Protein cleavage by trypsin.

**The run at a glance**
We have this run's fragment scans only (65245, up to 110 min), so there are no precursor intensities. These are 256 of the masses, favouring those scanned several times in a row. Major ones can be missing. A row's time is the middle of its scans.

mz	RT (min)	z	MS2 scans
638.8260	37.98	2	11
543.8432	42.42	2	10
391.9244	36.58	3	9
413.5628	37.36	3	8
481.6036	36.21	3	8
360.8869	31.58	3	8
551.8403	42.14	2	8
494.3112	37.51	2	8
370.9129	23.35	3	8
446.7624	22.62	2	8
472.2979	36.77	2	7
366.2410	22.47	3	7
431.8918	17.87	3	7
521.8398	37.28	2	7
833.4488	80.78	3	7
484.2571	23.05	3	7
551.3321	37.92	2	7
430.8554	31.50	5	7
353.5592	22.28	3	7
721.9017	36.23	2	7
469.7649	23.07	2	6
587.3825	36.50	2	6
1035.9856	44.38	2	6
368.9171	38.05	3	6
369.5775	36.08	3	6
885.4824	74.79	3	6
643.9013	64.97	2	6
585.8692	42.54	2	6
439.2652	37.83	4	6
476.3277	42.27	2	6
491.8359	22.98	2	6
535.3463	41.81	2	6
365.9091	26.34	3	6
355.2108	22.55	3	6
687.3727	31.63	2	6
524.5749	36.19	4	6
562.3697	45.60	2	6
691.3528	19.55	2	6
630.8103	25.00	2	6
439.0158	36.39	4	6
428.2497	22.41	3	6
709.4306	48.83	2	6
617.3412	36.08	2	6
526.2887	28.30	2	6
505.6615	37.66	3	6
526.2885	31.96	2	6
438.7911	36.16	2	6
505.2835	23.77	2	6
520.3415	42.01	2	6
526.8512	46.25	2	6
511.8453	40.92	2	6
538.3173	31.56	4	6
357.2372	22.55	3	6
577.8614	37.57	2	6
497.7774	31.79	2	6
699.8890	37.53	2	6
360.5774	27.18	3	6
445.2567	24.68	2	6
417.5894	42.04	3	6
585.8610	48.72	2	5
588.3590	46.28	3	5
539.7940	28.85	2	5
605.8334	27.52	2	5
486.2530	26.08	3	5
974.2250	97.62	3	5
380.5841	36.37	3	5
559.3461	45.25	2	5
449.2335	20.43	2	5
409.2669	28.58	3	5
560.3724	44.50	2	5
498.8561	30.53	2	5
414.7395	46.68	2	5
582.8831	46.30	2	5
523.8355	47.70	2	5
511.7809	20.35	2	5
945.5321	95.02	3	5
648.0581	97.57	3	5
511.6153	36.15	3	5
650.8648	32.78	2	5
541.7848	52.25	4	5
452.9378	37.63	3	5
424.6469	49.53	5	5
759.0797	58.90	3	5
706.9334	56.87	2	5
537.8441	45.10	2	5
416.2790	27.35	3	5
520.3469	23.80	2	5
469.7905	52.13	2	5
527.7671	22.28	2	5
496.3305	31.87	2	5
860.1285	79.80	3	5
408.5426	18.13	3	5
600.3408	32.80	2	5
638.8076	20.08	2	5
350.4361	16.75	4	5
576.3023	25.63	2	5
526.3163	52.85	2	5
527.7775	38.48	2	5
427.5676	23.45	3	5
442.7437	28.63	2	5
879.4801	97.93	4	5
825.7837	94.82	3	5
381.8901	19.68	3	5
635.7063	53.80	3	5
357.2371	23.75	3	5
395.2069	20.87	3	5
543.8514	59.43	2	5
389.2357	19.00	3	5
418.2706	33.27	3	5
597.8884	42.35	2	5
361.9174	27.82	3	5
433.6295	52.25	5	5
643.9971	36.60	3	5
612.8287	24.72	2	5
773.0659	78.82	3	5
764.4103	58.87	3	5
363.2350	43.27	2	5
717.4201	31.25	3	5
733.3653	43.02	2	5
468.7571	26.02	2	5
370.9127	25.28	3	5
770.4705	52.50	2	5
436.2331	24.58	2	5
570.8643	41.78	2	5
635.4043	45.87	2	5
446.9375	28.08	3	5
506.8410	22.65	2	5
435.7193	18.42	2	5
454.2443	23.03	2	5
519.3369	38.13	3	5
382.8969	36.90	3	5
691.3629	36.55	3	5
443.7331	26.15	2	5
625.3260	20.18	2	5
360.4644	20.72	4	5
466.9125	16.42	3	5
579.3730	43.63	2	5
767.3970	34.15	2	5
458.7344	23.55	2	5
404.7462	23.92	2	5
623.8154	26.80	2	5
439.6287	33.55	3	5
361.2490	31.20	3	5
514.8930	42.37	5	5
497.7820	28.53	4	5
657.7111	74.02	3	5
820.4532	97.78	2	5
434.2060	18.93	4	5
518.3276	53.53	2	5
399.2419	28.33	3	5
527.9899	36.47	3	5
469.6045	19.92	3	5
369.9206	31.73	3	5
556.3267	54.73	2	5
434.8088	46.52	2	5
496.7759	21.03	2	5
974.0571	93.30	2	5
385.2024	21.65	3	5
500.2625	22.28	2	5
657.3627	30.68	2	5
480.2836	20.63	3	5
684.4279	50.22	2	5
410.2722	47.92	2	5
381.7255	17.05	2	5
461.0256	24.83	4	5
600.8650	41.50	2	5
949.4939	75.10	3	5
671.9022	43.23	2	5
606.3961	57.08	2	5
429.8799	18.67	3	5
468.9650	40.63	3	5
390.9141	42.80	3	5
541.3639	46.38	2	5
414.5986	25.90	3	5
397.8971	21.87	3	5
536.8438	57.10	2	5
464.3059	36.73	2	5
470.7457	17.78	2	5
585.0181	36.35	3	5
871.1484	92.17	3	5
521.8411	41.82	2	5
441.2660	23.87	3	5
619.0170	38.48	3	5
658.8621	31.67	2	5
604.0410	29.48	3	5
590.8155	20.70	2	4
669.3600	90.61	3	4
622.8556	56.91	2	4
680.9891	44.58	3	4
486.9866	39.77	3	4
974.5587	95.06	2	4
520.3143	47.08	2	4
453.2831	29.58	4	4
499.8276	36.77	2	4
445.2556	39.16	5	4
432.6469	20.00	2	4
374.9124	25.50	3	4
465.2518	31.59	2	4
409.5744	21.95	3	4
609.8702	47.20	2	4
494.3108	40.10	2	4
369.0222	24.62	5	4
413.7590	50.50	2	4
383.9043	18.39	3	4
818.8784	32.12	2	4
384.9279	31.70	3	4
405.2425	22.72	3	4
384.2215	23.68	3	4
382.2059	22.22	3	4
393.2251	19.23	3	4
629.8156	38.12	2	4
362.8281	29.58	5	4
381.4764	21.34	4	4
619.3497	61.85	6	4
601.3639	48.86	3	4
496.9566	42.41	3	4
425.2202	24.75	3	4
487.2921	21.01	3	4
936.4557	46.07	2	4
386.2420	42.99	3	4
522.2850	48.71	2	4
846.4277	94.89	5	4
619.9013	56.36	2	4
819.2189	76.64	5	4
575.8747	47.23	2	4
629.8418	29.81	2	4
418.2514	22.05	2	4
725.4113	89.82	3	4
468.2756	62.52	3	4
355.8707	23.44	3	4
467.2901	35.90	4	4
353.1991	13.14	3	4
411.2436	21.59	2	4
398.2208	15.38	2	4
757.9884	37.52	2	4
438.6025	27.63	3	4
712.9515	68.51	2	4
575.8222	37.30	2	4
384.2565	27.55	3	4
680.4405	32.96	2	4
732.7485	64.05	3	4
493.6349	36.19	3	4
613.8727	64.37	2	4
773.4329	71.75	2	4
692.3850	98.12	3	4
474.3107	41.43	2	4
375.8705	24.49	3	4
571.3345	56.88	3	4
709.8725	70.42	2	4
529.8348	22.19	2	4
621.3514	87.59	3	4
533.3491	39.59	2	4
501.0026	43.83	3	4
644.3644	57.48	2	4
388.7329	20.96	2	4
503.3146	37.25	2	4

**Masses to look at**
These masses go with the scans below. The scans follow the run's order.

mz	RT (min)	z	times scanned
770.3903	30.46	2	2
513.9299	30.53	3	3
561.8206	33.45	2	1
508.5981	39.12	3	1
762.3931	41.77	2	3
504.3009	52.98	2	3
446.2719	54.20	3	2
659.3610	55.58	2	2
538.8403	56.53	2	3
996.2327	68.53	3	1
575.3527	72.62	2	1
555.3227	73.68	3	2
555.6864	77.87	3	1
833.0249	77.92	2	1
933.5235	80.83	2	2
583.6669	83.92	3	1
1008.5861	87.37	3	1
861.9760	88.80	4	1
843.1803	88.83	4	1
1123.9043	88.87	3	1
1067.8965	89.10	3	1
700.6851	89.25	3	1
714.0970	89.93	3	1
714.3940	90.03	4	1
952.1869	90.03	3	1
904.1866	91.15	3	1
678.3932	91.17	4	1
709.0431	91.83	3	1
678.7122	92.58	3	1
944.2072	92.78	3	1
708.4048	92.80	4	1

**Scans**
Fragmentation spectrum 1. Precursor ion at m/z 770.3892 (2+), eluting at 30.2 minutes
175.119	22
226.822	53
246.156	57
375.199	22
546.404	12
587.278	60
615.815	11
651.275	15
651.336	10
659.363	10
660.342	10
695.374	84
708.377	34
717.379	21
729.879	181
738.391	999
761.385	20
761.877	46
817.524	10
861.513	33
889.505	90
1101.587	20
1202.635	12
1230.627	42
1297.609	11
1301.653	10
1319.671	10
Best hit: (+304.21)-RIEADM(+15.99)EEAR [very likely]
Annotation: {"175.119": "y1 +R", "246.156": "y2 +A", "375.199": "y3 +E", "651.275": "y5 +M(+15.99)E", "889.505": "b5", "587.278": "y5-CH4SO", "1101.587": "b7-CH4SO", "1230.627": "b8-CH4SO", "546.404": "a2", "861.513": "a5", "738.391": "precursor-CH4SO 2+", "761.385": "precursor-H2O 2+", "761.877": "precursor-NH3 2+"}

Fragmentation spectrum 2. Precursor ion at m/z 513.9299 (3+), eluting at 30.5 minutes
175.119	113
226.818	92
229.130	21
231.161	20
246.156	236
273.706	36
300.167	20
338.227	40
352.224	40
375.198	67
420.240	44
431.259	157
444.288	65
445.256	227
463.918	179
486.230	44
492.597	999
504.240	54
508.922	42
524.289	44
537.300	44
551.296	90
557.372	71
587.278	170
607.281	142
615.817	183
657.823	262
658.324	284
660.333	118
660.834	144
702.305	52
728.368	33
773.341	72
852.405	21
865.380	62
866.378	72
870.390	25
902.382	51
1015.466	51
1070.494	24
The same neutral mass as scan 1, in a different charge state and at about the same time. Shared peaks include scan 1's y1, y2 and y3.
Best hit: (+304.21)-RIEADM(+15.99)EEAR [near certain]
Annotation: {"175.119": "y1 +R", "246.156": "y2 +A", "375.198": "y3 +E", "504.240": "y4 +E", "231.161": "b1 2+ +(+304.21)-R", "352.224": "b3 2+ +IE", "445.256": "b5 2+ +AD", "229.130": "y2-NH3", "486.230": "y4-H2O", "587.278": "y5-CH4SO", "702.305": "y6-CH4SO", "773.341": "y7-CH4SO", "902.382": "y8-CH4SO", "1015.466": "y9-CH4SO", "557.372": "b2-NH3", "492.597": "precursor-CH4SO 3+"}

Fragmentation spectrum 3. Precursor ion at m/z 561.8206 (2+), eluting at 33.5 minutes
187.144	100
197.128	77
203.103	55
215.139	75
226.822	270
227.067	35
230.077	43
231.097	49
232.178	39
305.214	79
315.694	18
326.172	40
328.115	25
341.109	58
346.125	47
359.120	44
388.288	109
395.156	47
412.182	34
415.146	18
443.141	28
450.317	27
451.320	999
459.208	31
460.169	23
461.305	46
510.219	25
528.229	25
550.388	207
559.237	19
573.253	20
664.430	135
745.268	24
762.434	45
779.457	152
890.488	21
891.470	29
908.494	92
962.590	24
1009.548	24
Best hit: LTEDNVK(+304.21) [near certain]
Annotation: {"451.320": "y1 +K(+304.21)", "550.388": "y2 +V", "664.430": "y3 +N", "779.457": "y4 +D", "908.494": "y5 +E", "1009.548": "y6 +T", "215.139": "b2 +LT", "459.208": "b4 +ED", "573.253": "b5 +N", "762.434": "y4-NH3", "890.488": "y5-H2O", "891.470": "y5-NH3", "197.128": "b2-H2O", "326.172": "b3-H2O", "187.144": "a2", "203.103": "int TE-CO", "230.077": "int DN", "231.097": "int TE", "328.115": "int TED-H2O", "341.109": "int EDN-H2O", "346.125": "int TED", "359.120": "int EDN", "460.169": "int TEDN", "305.214": "whole tag"}

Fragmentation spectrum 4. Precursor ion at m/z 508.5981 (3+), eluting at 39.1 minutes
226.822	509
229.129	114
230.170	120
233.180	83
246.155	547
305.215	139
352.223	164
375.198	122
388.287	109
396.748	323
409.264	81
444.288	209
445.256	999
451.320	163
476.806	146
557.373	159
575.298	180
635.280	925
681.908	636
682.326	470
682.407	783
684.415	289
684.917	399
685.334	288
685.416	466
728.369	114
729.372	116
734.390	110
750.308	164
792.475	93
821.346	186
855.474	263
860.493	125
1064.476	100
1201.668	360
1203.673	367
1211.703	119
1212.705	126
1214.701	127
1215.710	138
Against scan 1, this peptide measures about 15.99 Da lighter. Shared peaks include that scan's y2 and y3. Shifted by that mass: scan 1's y5 to 635.280.
Best hit: (+304.21)-RIEADMEEAR [near certain]
Annotation: {"246.155": "y2 +AR", "375.198": "y3 +E", "635.280": "y5 +ME", "750.308": "y6 +D", "821.346": "y7 +A", "352.223": "b3 2+ +(+304.21)-RIE", "445.256": "b5 2+ +AD", "575.298": "b7 2+ +ME", "229.129": "y2-NH3", "557.373": "b2-NH3", "305.215": "whole tag"}

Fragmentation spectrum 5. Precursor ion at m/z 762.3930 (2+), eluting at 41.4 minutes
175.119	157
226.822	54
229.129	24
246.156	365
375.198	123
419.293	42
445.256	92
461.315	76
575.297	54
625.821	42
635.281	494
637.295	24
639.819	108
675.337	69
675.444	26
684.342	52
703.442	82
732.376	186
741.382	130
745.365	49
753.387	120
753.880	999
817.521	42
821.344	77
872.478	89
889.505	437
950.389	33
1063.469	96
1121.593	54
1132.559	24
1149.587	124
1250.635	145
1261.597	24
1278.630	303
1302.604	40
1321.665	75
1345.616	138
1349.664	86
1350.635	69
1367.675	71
The same neutral mass as scan 4, at another charge, but 2 min later. Recurring here: that scan's b5 2+, b7 2+, y2, y3, y5 and y7.
Best hit: (+304.21)-RIEADMEEAR [near certain]
Annotation: {"175.119": "y1 +R", "246.156": "y2 +A", "375.198": "y3 +E", "635.281": "y5 +ME", "821.344": "y7 +AD", "950.389": "y8 +E", "1063.469": "y9 +I", "461.315": "b1 +(+304.21)-R", "703.442": "b3 +IE", "889.505": "b5 +AD", "445.256": "b5 2+", "1149.587": "b7 +ME", "575.297": "b7 2+", "1278.630": "b8 +E", "639.819": "b8 2+", "1349.664": "b9 +A", "675.337": "b9 2+", "229.129": "y2-NH3", "872.478": "b5-NH3", "1132.559": "b7-NH3", "1261.597": "b8-NH3", "675.444": "a3", "1121.593": "a7", "1250.635": "a8", "1321.665": "a9", "753.387": "precursor-H2O 2+", "753.880": "precursor-NH3 2+"}

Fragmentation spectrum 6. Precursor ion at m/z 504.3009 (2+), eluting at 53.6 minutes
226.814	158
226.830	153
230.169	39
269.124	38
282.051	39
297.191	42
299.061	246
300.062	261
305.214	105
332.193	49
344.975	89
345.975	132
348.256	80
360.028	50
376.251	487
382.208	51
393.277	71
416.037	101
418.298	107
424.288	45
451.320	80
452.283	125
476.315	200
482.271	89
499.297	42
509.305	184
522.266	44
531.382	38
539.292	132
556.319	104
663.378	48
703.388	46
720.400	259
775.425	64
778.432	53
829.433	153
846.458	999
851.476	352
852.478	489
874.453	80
Best hit: (+304.21)-FGPGGLR [likely]
Annotation: {"499.297": "y5", "556.319": "y6 +G", "452.283": "b1 +(+304.21)-F", "509.305": "b2 +G", "663.378": "b4 +PG", "720.400": "b5 +G", "482.271": "y5-NH3", "539.292": "y6-NH3", "424.288": "a1", "305.214": "whole tag"}

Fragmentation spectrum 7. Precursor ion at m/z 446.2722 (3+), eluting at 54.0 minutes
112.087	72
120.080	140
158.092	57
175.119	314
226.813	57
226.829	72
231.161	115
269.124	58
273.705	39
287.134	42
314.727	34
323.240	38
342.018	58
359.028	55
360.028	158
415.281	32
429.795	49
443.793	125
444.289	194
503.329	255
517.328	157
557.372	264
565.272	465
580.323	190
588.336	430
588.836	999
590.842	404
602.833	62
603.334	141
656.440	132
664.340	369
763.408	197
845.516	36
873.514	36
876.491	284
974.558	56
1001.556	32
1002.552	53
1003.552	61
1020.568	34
Best hit: (+304.21)-RLVVGGFER [near certain]
Annotation: {"175.119": "y1 +R", "565.272": "y5", "664.340": "y6 +V", "763.408": "y7 +V", "876.491": "y8 +L", "231.161": "b1 2+ +(+304.21)-R", "415.281": "b5 2+", "443.793": "b6 2+ +G", "517.328": "b7 2+ +F", "158.092": "y1-NH3", "287.134": "y2-NH3", "557.372": "b2-NH3", "656.440": "b3-NH3", "112.087": "imm. R-NH3", "120.080": "imm. F"}

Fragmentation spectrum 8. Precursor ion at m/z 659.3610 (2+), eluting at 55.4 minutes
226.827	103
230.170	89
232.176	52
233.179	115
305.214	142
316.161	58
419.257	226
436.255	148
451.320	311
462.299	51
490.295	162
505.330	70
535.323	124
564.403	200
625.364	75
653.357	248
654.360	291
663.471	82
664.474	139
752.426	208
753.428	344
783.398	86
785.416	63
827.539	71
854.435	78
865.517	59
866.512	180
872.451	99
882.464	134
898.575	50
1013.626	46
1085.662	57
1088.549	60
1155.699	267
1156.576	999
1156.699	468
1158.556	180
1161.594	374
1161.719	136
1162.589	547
Best hit: (+304.21)-MVYSSLGTR [very likely]
Annotation: {"783.398": "y7", "882.464": "y8 +V", "436.255": "b1 +(+304.21)-M", "535.323": "b2 +V", "785.416": "b4 +YS", "872.451": "b5 +S", "316.161": "y3-NH3", "854.435": "b5-H2O", "305.214": "whole tag"}

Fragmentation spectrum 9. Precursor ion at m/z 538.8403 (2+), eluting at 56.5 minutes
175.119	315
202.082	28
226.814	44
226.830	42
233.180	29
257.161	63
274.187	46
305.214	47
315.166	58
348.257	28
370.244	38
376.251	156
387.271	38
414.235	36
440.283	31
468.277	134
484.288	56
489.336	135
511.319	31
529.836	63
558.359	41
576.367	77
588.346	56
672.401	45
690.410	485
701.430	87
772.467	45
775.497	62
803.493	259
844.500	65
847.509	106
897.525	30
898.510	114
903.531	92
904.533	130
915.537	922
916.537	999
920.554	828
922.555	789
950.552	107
Best hit: (+304.21)-AISNLVR [near certain]
Annotation: {"175.119": "y1 +R", "274.187": "y2 +V", "387.271": "y3 +L", "588.346": "y5 +SN", "701.430": "y6 +I", "376.251": "b1 +(+304.21)-A", "489.336": "b2 +I", "576.367": "b3 +S", "690.410": "b4 +N", "803.493": "b5 +L", "257.161": "y2-NH3", "370.244": "y3-NH3", "484.288": "y4-NH3", "558.359": "b3-H2O", "672.401": "b4-H2O", "348.257": "a1", "775.497": "a5", "529.836": "precursor-H2O 2+", "315.166": "int ISN", "414.235": "int SNLV", "305.214": "whole tag"}

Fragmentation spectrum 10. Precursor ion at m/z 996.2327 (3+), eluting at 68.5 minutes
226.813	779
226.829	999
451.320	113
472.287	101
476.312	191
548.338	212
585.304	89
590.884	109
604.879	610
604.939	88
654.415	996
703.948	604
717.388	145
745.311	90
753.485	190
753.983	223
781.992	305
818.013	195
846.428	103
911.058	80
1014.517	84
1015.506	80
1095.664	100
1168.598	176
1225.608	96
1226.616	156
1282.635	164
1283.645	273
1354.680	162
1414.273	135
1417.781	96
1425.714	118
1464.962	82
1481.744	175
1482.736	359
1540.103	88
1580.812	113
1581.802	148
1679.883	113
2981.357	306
Best hit: (+304.21)-K(+304.21)VDSGLVVVGAAGGPGPAEASSPLSR [near certain]
Annotation: {"472.287": "y4", "717.388": "y7 +ASS", "846.428": "y8 +E", "1014.517": "y10 +PA", "1168.598": "y12 +PG", "1225.608": "y13 +G", "1282.635": "y14 +G", "1481.744": "y17 +GAA", "1580.812": "y18 +V", "1679.883": "y19 +V", "476.312": "b3 2+ +(+304.21)-K(+304.21)VD", "1095.664": "b5 +SG", "548.338": "b5 2+", "604.879": "b6 2+ +L", "654.415": "b7 2+ +V", "703.948": "b8 2+ +V", "753.485": "b9 2+ +V", "781.992": "b10 2+ +G", "753.983": "b9 2+ isotope", "1581.802": "y18 isotope"}

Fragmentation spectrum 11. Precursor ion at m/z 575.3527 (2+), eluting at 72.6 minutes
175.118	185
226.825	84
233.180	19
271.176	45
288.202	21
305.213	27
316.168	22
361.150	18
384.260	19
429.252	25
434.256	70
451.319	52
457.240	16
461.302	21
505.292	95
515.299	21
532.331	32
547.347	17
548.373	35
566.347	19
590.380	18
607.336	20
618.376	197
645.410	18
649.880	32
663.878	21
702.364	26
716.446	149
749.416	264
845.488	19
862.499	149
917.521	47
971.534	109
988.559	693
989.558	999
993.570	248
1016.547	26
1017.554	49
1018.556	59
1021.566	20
Best hit: (+304.21)-EAIMLLR [near certain]
Annotation: {"175.118": "y1 +R", "288.202": "y2 +L", "532.331": "y4 +ML", "645.410": "y5 +I", "716.446": "y6 +A", "434.256": "b1 +(+304.21)-E", "505.292": "b2 +A", "618.376": "b3 +I", "749.416": "b4 +M", "862.499": "b5 +L", "271.176": "y2-NH3", "384.260": "y3-NH3", "515.299": "y4-NH3", "590.380": "a3", "566.347": "precursor-H2O 2+", "316.168": "int AIM", "429.252": "int AIML", "305.213": "whole tag"}

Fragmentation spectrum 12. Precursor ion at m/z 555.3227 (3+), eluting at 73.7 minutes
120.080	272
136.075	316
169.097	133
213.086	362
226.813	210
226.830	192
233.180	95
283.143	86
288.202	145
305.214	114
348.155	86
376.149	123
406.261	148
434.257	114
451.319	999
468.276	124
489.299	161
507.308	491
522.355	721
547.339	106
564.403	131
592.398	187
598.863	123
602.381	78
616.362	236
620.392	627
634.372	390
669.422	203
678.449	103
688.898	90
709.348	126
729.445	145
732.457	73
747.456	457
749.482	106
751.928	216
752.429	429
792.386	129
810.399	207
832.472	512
Best hit: (+304.21)-TTIPDYFAK(+304.21) [near certain]
Annotation: {"451.319": "y1 +K(+304.21)", "522.355": "y2 +A", "669.422": "y3 +F", "406.261": "b1 +(+304.21)-T", "507.308": "b2 +T", "620.392": "b3 +I", "832.472": "b5 +PD", "489.299": "b2-H2O", "602.381": "b3-H2O", "592.398": "a3", "213.086": "int PD", "376.149": "int PDY", "120.080": "imm. F", "136.075": "imm. Y", "305.214": "whole tag"}
Further peaks fit a co-eluting peptide: (+304.21)-ELSLPAANLK(+304.21) (3+, m/z 555.35): b2 547.339, y2 564.403, b3 634.372, y3 678.449, b4 747.456, y4 749.482

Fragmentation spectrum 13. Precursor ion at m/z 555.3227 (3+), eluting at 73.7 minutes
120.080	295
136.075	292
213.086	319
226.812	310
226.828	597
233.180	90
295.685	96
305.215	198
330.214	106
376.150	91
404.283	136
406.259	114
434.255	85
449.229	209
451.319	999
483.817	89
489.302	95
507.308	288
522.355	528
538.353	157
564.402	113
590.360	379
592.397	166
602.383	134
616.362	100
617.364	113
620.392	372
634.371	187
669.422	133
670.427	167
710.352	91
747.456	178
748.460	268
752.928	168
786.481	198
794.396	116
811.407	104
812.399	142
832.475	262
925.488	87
The same precursor as scan 12 and at about the same time. Recurring here: that scan's b1, b2, b3, b5, y1, y2 and y3.
Best hit: (+304.21)-TTIPDYFAK(+304.21) [near certain]
Annotation: {"451.319": "y1 +K(+304.21)", "522.355": "y2 +A", "669.422": "y3 +F", "406.259": "b1 +(+304.21)-T", "507.308": "b2 +T", "620.392": "b3 +I", "832.475": "b5 +PD", "489.302": "b2-H2O", "602.383": "b3-H2O", "592.397": "a3", "213.086": "int PD", "376.150": "int PDY", "120.080": "imm. F", "136.075": "imm. Y", "305.215": "whole tag"}

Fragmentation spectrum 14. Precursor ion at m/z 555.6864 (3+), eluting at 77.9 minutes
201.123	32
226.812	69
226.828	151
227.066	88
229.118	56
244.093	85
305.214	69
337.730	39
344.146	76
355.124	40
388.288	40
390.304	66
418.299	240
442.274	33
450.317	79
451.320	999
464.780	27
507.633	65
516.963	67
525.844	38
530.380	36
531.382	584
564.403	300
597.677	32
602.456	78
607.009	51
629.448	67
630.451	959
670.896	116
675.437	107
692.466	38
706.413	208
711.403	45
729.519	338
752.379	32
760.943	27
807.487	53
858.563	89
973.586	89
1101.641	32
Best hit: (+304.21)-ILVVEDQIK(+304.21) [near certain]
Annotation: {"451.320": "y1 +K(+304.21)", "564.403": "y2 +I", "692.466": "y3 +Q", "807.487": "y4 +D", "418.299": "b1 +(+304.21)-I", "531.382": "b2 +L", "630.451": "b3 +V", "729.519": "b4 +V", "858.563": "b5 +E", "973.586": "b6 +D", "1101.641": "b7 +Q", "675.437": "y3-NH3", "390.304": "a1", "602.456": "a3", "201.123": "int VE-CO", "229.118": "int VE", "244.093": "int DQ", "344.146": "int VED", "305.214": "whole tag"}

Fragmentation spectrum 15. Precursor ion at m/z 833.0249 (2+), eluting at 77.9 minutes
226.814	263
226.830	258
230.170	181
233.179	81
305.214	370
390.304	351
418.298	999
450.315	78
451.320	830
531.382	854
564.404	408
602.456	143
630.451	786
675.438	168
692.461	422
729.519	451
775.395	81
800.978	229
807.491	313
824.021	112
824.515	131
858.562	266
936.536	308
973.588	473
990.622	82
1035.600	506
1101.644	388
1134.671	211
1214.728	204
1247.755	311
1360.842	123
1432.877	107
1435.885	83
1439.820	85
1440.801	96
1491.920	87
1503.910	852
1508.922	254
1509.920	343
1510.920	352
The same neutral mass as scan 14, in a different charge state and at about the same time. Shared peaks include scan 14's b4, b5, b6, b7, y1, y2, y3 and y4.
Best hit: (+304.21)-ILVVEDQIK(+304.21) [near certain]
Annotation: {"451.320": "y1 +K(+304.21)", "564.404": "y2 +I", "692.461": "y3 +Q", "807.491": "y4 +D", "936.536": "y5 +E", "1035.600": "y6 +V", "1134.671": "y7 +V", "1247.755": "y8 +L", "418.298": "b1 +(+304.21)-I", "531.382": "b2 +L", "630.451": "b3 +V", "729.519": "b4 +V", "858.562": "b5 +E", "973.588": "b6 +D", "1101.644": "b7 +Q", "1214.728": "b8 +I", "675.438": "y3-NH3", "390.304": "a1", "602.456": "a3", "824.021": "precursor-H2O 2+", "824.515": "precursor-NH3 2+", "305.214": "whole tag"}

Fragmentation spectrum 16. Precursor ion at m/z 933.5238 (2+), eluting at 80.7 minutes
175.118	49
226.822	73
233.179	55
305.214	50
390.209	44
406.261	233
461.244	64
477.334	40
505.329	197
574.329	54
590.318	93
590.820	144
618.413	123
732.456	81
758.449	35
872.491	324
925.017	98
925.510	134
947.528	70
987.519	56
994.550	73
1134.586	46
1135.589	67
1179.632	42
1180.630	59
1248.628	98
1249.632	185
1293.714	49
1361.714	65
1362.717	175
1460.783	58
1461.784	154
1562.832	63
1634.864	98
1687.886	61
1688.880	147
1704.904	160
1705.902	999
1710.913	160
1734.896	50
Best hit: (+304.21)-TVINFDNAIIAAGSR [near certain]
Annotation: {"175.118": "y1 +R", "390.209": "y4 +AGS", "461.244": "y5 +A", "574.329": "y6 +I", "758.449": "y8 +AI", "872.491": "y9 +N", "987.519": "y10 +D", "1134.586": "y11 +F", "1248.628": "y12 +N", "1361.714": "y13 +I", "1460.783": "y14 +V", "406.261": "b1 +(+304.21)-T", "505.329": "b2 +V", "618.413": "b3 +I", "732.456": "b4 +N", "994.550": "b6 +FD", "1179.632": "b8 +NA", "477.334": "a2", "925.017": "precursor-NH3 2+", "305.214": "whole tag", "925.510": "precursor-NH3 2+ isotope", "1180.630": "b8 isotope"}

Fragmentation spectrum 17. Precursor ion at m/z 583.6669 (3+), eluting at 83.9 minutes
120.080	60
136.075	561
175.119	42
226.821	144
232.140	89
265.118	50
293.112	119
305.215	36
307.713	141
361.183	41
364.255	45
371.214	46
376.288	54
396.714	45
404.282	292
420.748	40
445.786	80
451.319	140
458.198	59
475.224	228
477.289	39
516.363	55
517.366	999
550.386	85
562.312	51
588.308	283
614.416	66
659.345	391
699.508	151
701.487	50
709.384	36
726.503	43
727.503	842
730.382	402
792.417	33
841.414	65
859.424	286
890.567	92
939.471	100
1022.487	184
Best hit: (+304.21)-VLPLYEAALNEGR [near certain]
Annotation: {"175.119": "y1 +R", "232.140": "y2 +G", "361.183": "y3 +E", "475.224": "y4 +N", "588.308": "y5 +L", "659.345": "y6 +A", "730.382": "y7 +A", "859.424": "y8 +E", "1022.487": "y9 +Y", "404.282": "b1 +(+304.21)-V", "517.366": "b2 +L", "614.416": "b3 +P", "727.503": "b4 +L", "890.567": "b5 +Y", "458.198": "y4-NH3", "841.414": "y8-H2O", "376.288": "a1", "699.508": "a4", "265.118": "int YE-CO", "293.112": "int YE", "136.075": "imm. Y", "305.215": "whole tag"}

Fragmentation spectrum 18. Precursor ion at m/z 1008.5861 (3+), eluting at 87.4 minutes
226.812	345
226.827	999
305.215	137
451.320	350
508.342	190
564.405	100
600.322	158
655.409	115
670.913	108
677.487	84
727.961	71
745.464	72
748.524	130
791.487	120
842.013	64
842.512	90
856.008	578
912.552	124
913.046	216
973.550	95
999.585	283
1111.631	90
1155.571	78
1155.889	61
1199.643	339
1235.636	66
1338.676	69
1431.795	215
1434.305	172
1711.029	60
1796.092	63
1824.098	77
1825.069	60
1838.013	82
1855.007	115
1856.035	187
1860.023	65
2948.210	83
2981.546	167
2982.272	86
Best hit: (+304.21)-TIEQRPLVVLQEIPEGNFFGK(+304.21) via the M+1 peak [very likely]
Annotation: {"451.320": "y1 +K(+304.21)", "508.342": "y2 +G", "655.409": "y3 +F", "973.550": "y6 +GNF", "1199.643": "y8 +PE", "600.322": "y8 2+", "670.913": "b9 2+", "791.487": "b11 2+ +LQ", "1711.029": "b12 +E", "856.008": "b12 2+", "1824.098": "b13 +I", "912.552": "b13 2+", "1796.092": "a13", "305.215": "whole tag", "913.046": "b13 2+ isotope"}

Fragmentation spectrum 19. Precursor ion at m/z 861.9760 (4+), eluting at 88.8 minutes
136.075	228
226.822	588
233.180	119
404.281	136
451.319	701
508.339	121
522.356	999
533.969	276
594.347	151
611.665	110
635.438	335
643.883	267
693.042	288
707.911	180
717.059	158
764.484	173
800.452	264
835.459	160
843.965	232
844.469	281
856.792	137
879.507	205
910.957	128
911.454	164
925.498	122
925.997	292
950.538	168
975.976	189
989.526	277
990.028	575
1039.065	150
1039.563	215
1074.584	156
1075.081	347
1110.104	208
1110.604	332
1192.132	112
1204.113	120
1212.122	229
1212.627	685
Best hit: (+304.21)-EGYTK(+304.21)VQNASYQVAAYLADEIAK(+304.21) [near certain]
Annotation: {"451.319": "y1 +K(+304.21)", "522.356": "y2 +A", "635.438": "y3 +I", "764.484": "y4 +E", "879.507": "y5 +D", "950.538": "y6 +A", "594.347": "b5 2+", "643.883": "b6 2+ +V", "707.911": "b7 2+ +Q", "800.452": "b9 2+ +NA", "843.965": "b10 2+ +S", "925.498": "b11 2+ +Y", "989.526": "b12 2+ +Q", "1039.065": "b13 2+ +V", "1074.584": "b14 2+ +A", "1110.104": "b15 2+ +A", "835.459": "b10-NH3 2+", "136.075": "imm. Y", "844.469": "b10 2+ isotope", "990.028": "b12 2+ isotope", "1039.563": "b13 2+ isotope", "1075.081": "b14 2+ isotope", "1110.604": "b15 2+ isotope"}

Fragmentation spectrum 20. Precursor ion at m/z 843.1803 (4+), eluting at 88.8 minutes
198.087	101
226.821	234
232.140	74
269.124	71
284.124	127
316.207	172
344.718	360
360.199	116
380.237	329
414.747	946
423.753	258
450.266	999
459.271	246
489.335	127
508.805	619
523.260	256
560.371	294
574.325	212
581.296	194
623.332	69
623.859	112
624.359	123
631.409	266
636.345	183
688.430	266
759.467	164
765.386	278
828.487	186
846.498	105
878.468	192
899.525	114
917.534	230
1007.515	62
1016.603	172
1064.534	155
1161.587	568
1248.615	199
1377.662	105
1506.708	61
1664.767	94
Best hit: (+304.21)-AIAAGASAVMVGSMLAGTEESPGEIELYQGR [near certain]
Annotation: {"232.140": "y2 +GR", "360.199": "y3 +Q", "523.260": "y4 +Y", "636.345": "y5 +L", "765.386": "y6 +E", "878.468": "y7 +I", "1007.515": "y8 +E", "1064.534": "y9 +G", "1161.587": "y10 +P", "581.296": "y10 2+", "1248.615": "y11 +S", "1377.662": "y12 +E", "1506.708": "y13 +E", "1664.767": "y15 +GT", "489.335": "b2 +(+304.21)-AI", "560.371": "b3 +A", "631.409": "b4 +A", "688.430": "b5 +G", "759.467": "b6 +A", "846.498": "b7 +S", "917.534": "b8 +A", "1016.603": "b9 +V", "828.487": "b7-H2O", "899.525": "b8-H2O", "284.124": "int PGE"}

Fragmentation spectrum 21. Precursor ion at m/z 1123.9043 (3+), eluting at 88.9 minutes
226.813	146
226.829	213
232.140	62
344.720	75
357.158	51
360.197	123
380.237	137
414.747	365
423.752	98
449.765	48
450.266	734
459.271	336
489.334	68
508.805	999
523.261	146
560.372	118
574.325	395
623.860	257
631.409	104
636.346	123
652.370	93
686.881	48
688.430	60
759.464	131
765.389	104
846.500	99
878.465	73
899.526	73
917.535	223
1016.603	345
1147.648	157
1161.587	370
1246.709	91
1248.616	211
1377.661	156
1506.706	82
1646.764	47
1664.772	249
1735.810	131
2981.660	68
Same neutral mass as scan 20, at another charge and at about the same time. The peaks in common include scan 20's y5, y6, y7, y10, y11, y12, y13 and y15.
Best hit: (+304.21)-AIAAGASAVMVGSMLAGTEESPGEIELYQGR [near certain]
Annotation: {"232.140": "y2 +GR", "360.197": "y3 +Q", "523.261": "y4 +Y", "636.346": "y5 +L", "765.389": "y6 +E", "878.465": "y7 +I", "1161.587": "y10 +PGE", "1248.616": "y11 +S", "1377.661": "y12 +E", "1506.706": "y13 +E", "1664.772": "y15 +GT", "1735.810": "y16 +A", "489.334": "b2 +(+304.21)-AI", "560.372": "b3 +A", "631.409": "b4 +A", "688.430": "b5 +G", "759.464": "b6 +A", "846.500": "b7 +S", "917.535": "b8 +A", "1016.603": "b9 +V", "1147.648": "b10 +M", "1246.709": "b11 +V", "1646.764": "y15-H2O", "899.526": "b8-H2O"}

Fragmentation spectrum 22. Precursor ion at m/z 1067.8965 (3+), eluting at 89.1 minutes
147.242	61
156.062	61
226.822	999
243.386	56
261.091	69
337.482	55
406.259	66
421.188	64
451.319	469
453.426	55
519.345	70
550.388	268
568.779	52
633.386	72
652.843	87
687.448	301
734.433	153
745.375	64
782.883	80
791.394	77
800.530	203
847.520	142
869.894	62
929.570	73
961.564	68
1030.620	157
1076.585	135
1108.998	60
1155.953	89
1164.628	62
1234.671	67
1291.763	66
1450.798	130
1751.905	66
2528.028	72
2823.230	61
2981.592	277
Best hit: (+304.21)-TINTLNDTGSMEAVC(+57.02)FLTELHVK(+304.21) [near certain]
Annotation: {"451.319": "y1 +K(+304.21)", "550.388": "y2 +V", "687.448": "y3 +H", "800.530": "y4 +L", "929.570": "y5 +E", "1030.620": "y6 +T", "1450.798": "y9 +C(+57.02)FL", "406.259": "b1 +(+304.21)-T", "519.345": "b2 +I", "633.386": "b3 +N", "734.433": "b4 +T", "847.520": "b5 +L", "961.564": "b6 +N", "1076.585": "b7 +D", "1234.671": "b9 +TG", "261.091": "int ME", "421.188": "int C(+57.02)FL"}

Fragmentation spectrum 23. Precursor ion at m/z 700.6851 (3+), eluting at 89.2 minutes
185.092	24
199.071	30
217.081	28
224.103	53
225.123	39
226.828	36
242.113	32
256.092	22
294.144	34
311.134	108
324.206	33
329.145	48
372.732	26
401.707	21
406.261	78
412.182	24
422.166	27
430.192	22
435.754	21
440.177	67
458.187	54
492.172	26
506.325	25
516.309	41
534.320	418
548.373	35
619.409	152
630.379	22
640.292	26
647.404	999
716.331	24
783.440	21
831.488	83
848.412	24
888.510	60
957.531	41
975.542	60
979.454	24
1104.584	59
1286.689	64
Best hit: (+304.21)-MVTFIEIMDGPNEGSR [toss-up]
Annotation: {"716.331": "y7", "783.440": "b4"}

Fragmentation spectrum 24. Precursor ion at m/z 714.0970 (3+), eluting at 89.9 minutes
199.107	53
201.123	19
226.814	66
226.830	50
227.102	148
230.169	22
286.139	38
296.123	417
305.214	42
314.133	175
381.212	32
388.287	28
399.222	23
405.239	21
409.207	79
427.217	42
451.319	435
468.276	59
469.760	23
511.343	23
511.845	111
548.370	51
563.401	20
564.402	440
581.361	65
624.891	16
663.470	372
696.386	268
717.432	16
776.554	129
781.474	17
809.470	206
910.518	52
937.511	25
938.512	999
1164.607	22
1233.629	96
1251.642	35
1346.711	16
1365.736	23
Best hit: (+304.21)-YLDLEPESLIVIK(+304.21) [near certain]
Annotation: {"451.319": "y1 +K(+304.21)", "564.402": "y2 +I", "663.470": "y3 +V", "776.554": "y4 +I", "468.276": "b1 +(+304.21)-Y", "581.361": "b2 +L", "696.386": "b3 +D", "809.470": "b4 +L", "938.512": "b5 +E", "1164.607": "b7 +PE", "1251.642": "b8 +S", "1233.629": "b8-H2O", "1346.711": "b9-H2O", "781.474": "a4", "910.518": "a5", "199.107": "int EP-CO", "201.123": "int SL", "227.102": "int EP", "296.123": "int PES-H2O", "314.133": "int PES", "427.217": "int PESL", "305.214": "whole tag"}

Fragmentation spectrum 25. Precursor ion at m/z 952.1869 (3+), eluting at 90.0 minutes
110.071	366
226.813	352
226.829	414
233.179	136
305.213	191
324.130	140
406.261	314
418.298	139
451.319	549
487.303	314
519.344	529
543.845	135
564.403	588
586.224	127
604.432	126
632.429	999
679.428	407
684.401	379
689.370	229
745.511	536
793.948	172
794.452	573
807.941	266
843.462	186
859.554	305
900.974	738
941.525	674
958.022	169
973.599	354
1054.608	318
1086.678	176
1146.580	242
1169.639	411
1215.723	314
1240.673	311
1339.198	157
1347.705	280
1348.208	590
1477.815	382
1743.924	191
Best hit: (+304.21)-TLILNNLEFDHADIFDDLK(+304.21) [near certain]
Annotation: {"451.319": "y1 +K(+304.21)", "564.403": "y2 +L", "679.428": "y3 +D", "794.452": "y4 +D", "941.525": "y5 +F", "1054.608": "y6 +I", "1169.639": "y7 +D", "1240.673": "y8 +A", "689.370": "y9 2+ +H", "406.261": "b1 +(+304.21)-T", "519.344": "b2 +L", "632.429": "b3 +I", "745.511": "b4 +L", "859.554": "b5 +N", "973.599": "b6 +N", "1086.678": "b7 +L", "1215.723": "b8 +E", "1477.815": "b10 +FD", "807.941": "b11 2+ +H", "843.462": "b12 2+ +A", "900.974": "b13 2+ +D", "604.432": "a3", "324.130": "int DHA", "110.071": "imm. H", "305.213": "whole tag"}

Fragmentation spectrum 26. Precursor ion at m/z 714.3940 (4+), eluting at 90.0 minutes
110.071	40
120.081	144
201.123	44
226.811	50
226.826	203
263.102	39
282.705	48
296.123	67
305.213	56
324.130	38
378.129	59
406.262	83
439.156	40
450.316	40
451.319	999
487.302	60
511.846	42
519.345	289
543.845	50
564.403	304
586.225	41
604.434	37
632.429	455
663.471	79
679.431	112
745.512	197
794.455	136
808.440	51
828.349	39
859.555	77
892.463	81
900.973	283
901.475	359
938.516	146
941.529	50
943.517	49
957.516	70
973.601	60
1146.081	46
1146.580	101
Same neutral mass as scan 25, at another charge and at about the same time. Recurring here: scan 25's b5, b6, b13 2+, y1, y2, y3, y4 and y5.
Best hit: (+304.21)-TLILNNLEFDHADIFDDLK(+304.21) [near certain]
Annotation: {"451.319": "y1 +K(+304.21)", "564.403": "y2 +L", "282.705": "y2 2+", "679.431": "y3 +D", "794.455": "y4 +D", "941.529": "y5 +F", "406.262": "b1 +(+304.21)-T", "519.345": "b2 +L", "632.429": "b3 +I", "745.512": "b4 +L", "859.555": "b5 +N", "973.601": "b6 +N", "900.973": "b13 2+", "957.516": "b14 2+ +I", "1146.081": "b17 2+ +FDD", "892.463": "b13-NH3 2+", "604.434": "a3", "263.102": "int FD", "324.130": "int DHA", "378.129": "int FDD", "439.156": "int DHAD", "110.071": "imm. H", "120.081": "imm. F", "305.213": "whole tag", "901.475": "b13 2+ isotope", "1146.580": "b17 2+ isotope"}

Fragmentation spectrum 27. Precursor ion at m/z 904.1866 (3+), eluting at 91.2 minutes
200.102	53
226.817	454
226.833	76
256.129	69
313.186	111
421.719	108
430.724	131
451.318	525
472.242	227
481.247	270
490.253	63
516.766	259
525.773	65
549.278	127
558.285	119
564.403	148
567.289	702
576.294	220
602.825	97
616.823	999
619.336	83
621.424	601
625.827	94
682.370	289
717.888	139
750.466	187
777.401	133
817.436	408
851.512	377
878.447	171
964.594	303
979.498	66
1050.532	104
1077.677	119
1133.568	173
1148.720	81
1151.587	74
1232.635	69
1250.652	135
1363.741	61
Best hit: (+304.21)-AAGDGTTTATVLAQAIITEGLK(+304.21) [near certain]
Annotation: {"451.318": "y1 +K(+304.21)", "564.403": "y2 +L", "621.424": "y3 +G", "750.466": "y4 +E", "851.512": "y5 +T", "964.594": "y6 +I", "1077.677": "y7 +I", "1148.720": "y8 +A", "619.336": "b4", "777.401": "b6 +GT", "878.447": "b7 +T", "979.498": "b8 +T", "1050.532": "b9 +A", "1151.587": "b10 +T", "1250.652": "b11 +V", "1363.741": "b12 +L", "1133.568": "b10-H2O", "1232.635": "b11-H2O", "200.102": "int AQ", "313.186": "int LAQ"}

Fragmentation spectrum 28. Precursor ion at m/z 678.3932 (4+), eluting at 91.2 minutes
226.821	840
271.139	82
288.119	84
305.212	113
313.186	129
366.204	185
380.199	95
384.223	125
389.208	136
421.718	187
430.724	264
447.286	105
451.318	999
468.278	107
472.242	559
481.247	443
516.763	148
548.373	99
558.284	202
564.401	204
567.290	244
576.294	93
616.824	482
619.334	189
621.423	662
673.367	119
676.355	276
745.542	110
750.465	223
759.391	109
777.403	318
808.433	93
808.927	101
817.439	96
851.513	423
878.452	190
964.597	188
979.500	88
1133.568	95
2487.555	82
Same neutral mass as scan 27, in a different charge state and at about the same time. The peaks in common include scan 27's b7, b8, y1, y2, y3, y4, y5 and y6.
Best hit: (+304.21)-AAGDGTTTATVLAQAIITEGLK(+304.21) [near certain]
Annotation: {"451.318": "y1 +K(+304.21)", "564.401": "y2 +L", "621.423": "y3 +G", "750.465": "y4 +E", "851.513": "y5 +T", "964.597": "y6 +I", "447.286": "b2 +(+304.21)-AA", "619.334": "b4 +GD", "676.355": "b5 +G", "777.403": "b6 +T", "878.452": "b7 +T", "979.500": "b8 +T", "759.391": "b6-H2O", "1133.568": "b10-H2O", "271.139": "int AQA", "288.119": "int TEG", "313.186": "int LAQ", "384.223": "int LAQA", "305.212": "whole tag"}

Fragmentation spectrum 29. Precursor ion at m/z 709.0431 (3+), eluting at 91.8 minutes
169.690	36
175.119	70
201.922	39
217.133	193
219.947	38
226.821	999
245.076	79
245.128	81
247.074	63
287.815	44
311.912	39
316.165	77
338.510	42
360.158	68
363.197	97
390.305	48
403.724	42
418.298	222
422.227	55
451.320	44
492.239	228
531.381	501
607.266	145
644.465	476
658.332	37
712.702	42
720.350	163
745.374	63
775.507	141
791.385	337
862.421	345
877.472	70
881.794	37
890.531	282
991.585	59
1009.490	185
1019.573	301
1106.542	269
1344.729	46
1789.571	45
Best hit: (+304.21)-LLLMDEPFAALDESTR [near certain]
Annotation: {"175.119": "y1 +R", "363.197": "y3 +ST", "492.239": "y4 +E", "607.266": "y5 +D", "720.350": "y6 +L", "791.385": "y7 +A", "862.421": "y8 +A", "1009.490": "y9 +F", "1106.542": "y10 +P", "418.298": "b1 +(+304.21)-L", "531.381": "b2 +L", "644.465": "b3 +L", "775.507": "b4 +M", "890.531": "b5 +D", "1019.573": "b6 +E", "390.305": "a1", "991.585": "a6", "217.133": "int PF-CO", "245.076": "int DE", "245.128": "int PF", "247.074": "int MD", "316.165": "int PFA", "360.158": "int LMD"}

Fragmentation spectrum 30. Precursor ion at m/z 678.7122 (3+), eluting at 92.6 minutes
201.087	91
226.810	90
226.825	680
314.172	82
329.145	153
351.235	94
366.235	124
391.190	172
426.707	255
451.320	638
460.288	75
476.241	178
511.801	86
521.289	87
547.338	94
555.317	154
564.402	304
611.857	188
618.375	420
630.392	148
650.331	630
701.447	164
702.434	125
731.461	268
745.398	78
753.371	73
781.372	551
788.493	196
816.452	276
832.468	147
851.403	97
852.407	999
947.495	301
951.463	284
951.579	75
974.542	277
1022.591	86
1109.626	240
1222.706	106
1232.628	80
Best hit: (+304.21)-IEALADGIMDAGLVSVR [near certain]
Annotation: {"460.288": "y4", "630.392": "y6 +GL", "816.452": "y8 +DA", "947.495": "y9 +M", "1232.628": "y12 +DGI", "547.338": "b2 +(+304.21)-IE", "618.375": "b3 +A", "731.461": "b4 +L", "974.542": "b7 +ADG", "314.172": "int EAL"}

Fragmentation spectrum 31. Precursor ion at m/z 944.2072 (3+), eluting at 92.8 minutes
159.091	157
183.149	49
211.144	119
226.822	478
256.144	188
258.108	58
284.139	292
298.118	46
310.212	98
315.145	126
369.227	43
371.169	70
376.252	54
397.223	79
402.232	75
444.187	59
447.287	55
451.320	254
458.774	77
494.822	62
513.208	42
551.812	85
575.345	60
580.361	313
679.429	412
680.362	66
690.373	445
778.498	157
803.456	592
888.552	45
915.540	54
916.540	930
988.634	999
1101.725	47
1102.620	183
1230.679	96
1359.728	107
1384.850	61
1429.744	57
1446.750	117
Best hit: (+304.21)-AAQDIIWQESPWIPLVVEK(+304.21) [near certain]
Annotation: {"451.320": "y1 +K(+304.21)", "580.361": "y2 +E", "679.429": "y3 +V", "778.498": "y4 +V", "988.634": "y6 +PL", "494.822": "y6 2+", "1101.725": "y7 +I", "1384.850": "y9 +PW", "376.252": "b1 +(+304.21)-A", "447.287": "b2 +A", "575.345": "b3 +Q", "690.373": "b4 +D", "803.456": "b5 +I", "916.540": "b6 +I", "1102.620": "b7 +W", "1230.679": "b8 +Q", "1359.728": "b9 +E", "1446.750": "b10 +S", "183.149": "int IP-CO", "211.144": "int IP", "256.144": "int PW-CO", "258.108": "int QE", "284.139": "int PW", "310.212": "int PLV", "315.145": "int WQ", "371.169": "int SPW", "397.223": "int PWI", "444.187": "int WQE", "159.091": "imm. W"}

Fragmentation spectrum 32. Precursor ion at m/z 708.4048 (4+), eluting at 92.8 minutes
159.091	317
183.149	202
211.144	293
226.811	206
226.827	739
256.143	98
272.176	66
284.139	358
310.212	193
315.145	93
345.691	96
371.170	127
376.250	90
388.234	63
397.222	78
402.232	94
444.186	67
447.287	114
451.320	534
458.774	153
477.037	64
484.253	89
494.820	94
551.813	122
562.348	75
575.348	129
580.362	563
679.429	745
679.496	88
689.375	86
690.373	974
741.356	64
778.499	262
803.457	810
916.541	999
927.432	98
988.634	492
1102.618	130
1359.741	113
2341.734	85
The same neutral mass as scan 31, in a different charge state and at about the same time. The peaks in common include that scan's b6, b7, y1, y2, y3, y4, y6 and y6 2+.
Best hit: (+304.21)-AAQDIIWQESPWIPLVVEK(+304.21) [near certain]
Annotation: {"451.320": "y1 +K(+304.21)", "580.362": "y2 +E", "679.429": "y3 +V", "778.499": "y4 +V", "988.634": "y6 +PL", "494.820": "y6 2+", "376.250": "b1 +(+304.21)-A", "447.287": "b2 +A", "575.348": "b3 +Q", "690.373": "b4 +D", "803.457": "b5 +I", "916.541": "b6 +I", "1102.618": "b7 +W", "562.348": "y2-H2O", "183.149": "int IP-CO", "211.144": "int IP", "256.143": "int PW-CO", "284.139": "int PW", "310.212": "int PLV", "315.145": "int WQ", "371.170": "int SPW", "397.222": "int PWI", "444.186": "int WQE", "484.253": "int SPWI", "159.091": "imm. W"}

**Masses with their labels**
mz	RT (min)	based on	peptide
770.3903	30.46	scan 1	(+304.21)-RIEADM(+15.99)EEAR
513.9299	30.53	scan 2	(+304.21)-RIEADM(+15.99)EEAR
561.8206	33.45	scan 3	LTEDNVK(+304.21)
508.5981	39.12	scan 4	(+304.21)-RIEADMEEAR
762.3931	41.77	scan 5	(+304.21)-RIEADMEEAR
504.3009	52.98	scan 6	(+304.21)-FGPGGLR (uncertain)
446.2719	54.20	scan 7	(+304.21)-RLVVGGFER
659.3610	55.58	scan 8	(+304.21)-MVYSSLGTR
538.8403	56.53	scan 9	(+304.21)-AISNLVR
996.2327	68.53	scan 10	(+304.21)-K(+304.21)VDSGLVVVGAAGGPGPAEASSPLSR
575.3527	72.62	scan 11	(+304.21)-EAIMLLR
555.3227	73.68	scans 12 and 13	(+304.21)-TTIPDYFAK(+304.21)
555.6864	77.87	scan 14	(+304.21)-ILVVEDQIK(+304.21)
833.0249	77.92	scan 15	(+304.21)-ILVVEDQIK(+304.21)
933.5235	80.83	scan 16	(+304.21)-TVINFDNAIIAAGSR
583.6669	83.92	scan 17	(+304.21)-VLPLYEAALNEGR
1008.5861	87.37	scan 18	(+304.21)-TIEQRPLVVLQEIPEGNFFGK(+304.21) via the M+1 peak
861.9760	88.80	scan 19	(+304.21)-EGYTK(+304.21)VQNASYQVAAYLADEIAK(+304.21)
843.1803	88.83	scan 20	(+304.21)-AIAAGASAVMVGSMLAGTEESPGEIELYQGR
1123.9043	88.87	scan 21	(+304.21)-AIAAGASAVMVGSMLAGTEESPGEIELYQGR
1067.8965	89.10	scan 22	(+304.21)-TINTLNDTGSMEAVC(+57.02)FLTELHVK(+304.21)
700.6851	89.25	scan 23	(+304.21)-MVTFIEIMDGPNEGSR (uncertain)
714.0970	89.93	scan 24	(+304.21)-YLDLEPESLIVIK(+304.21)
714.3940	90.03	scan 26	(+304.21)-TLILNNLEFDHADIFDDLK(+304.21)
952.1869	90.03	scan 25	(+304.21)-TLILNNLEFDHADIFDDLK(+304.21)
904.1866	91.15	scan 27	(+304.21)-AAGDGTTTATVLAQAIITEGLK(+304.21)
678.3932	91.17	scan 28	(+304.21)-AAGDGTTTATVLAQAIITEGLK(+304.21)
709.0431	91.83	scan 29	(+304.21)-LLLMDEPFAALDESTR
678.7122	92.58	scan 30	(+304.21)-IEALADGIMDAGLVSVR
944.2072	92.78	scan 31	(+304.21)-AAQDIIWQESPWIPLVVEK(+304.21)
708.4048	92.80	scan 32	(+304.21)-AAQDIIWQESPWIPLVVEK(+304.21)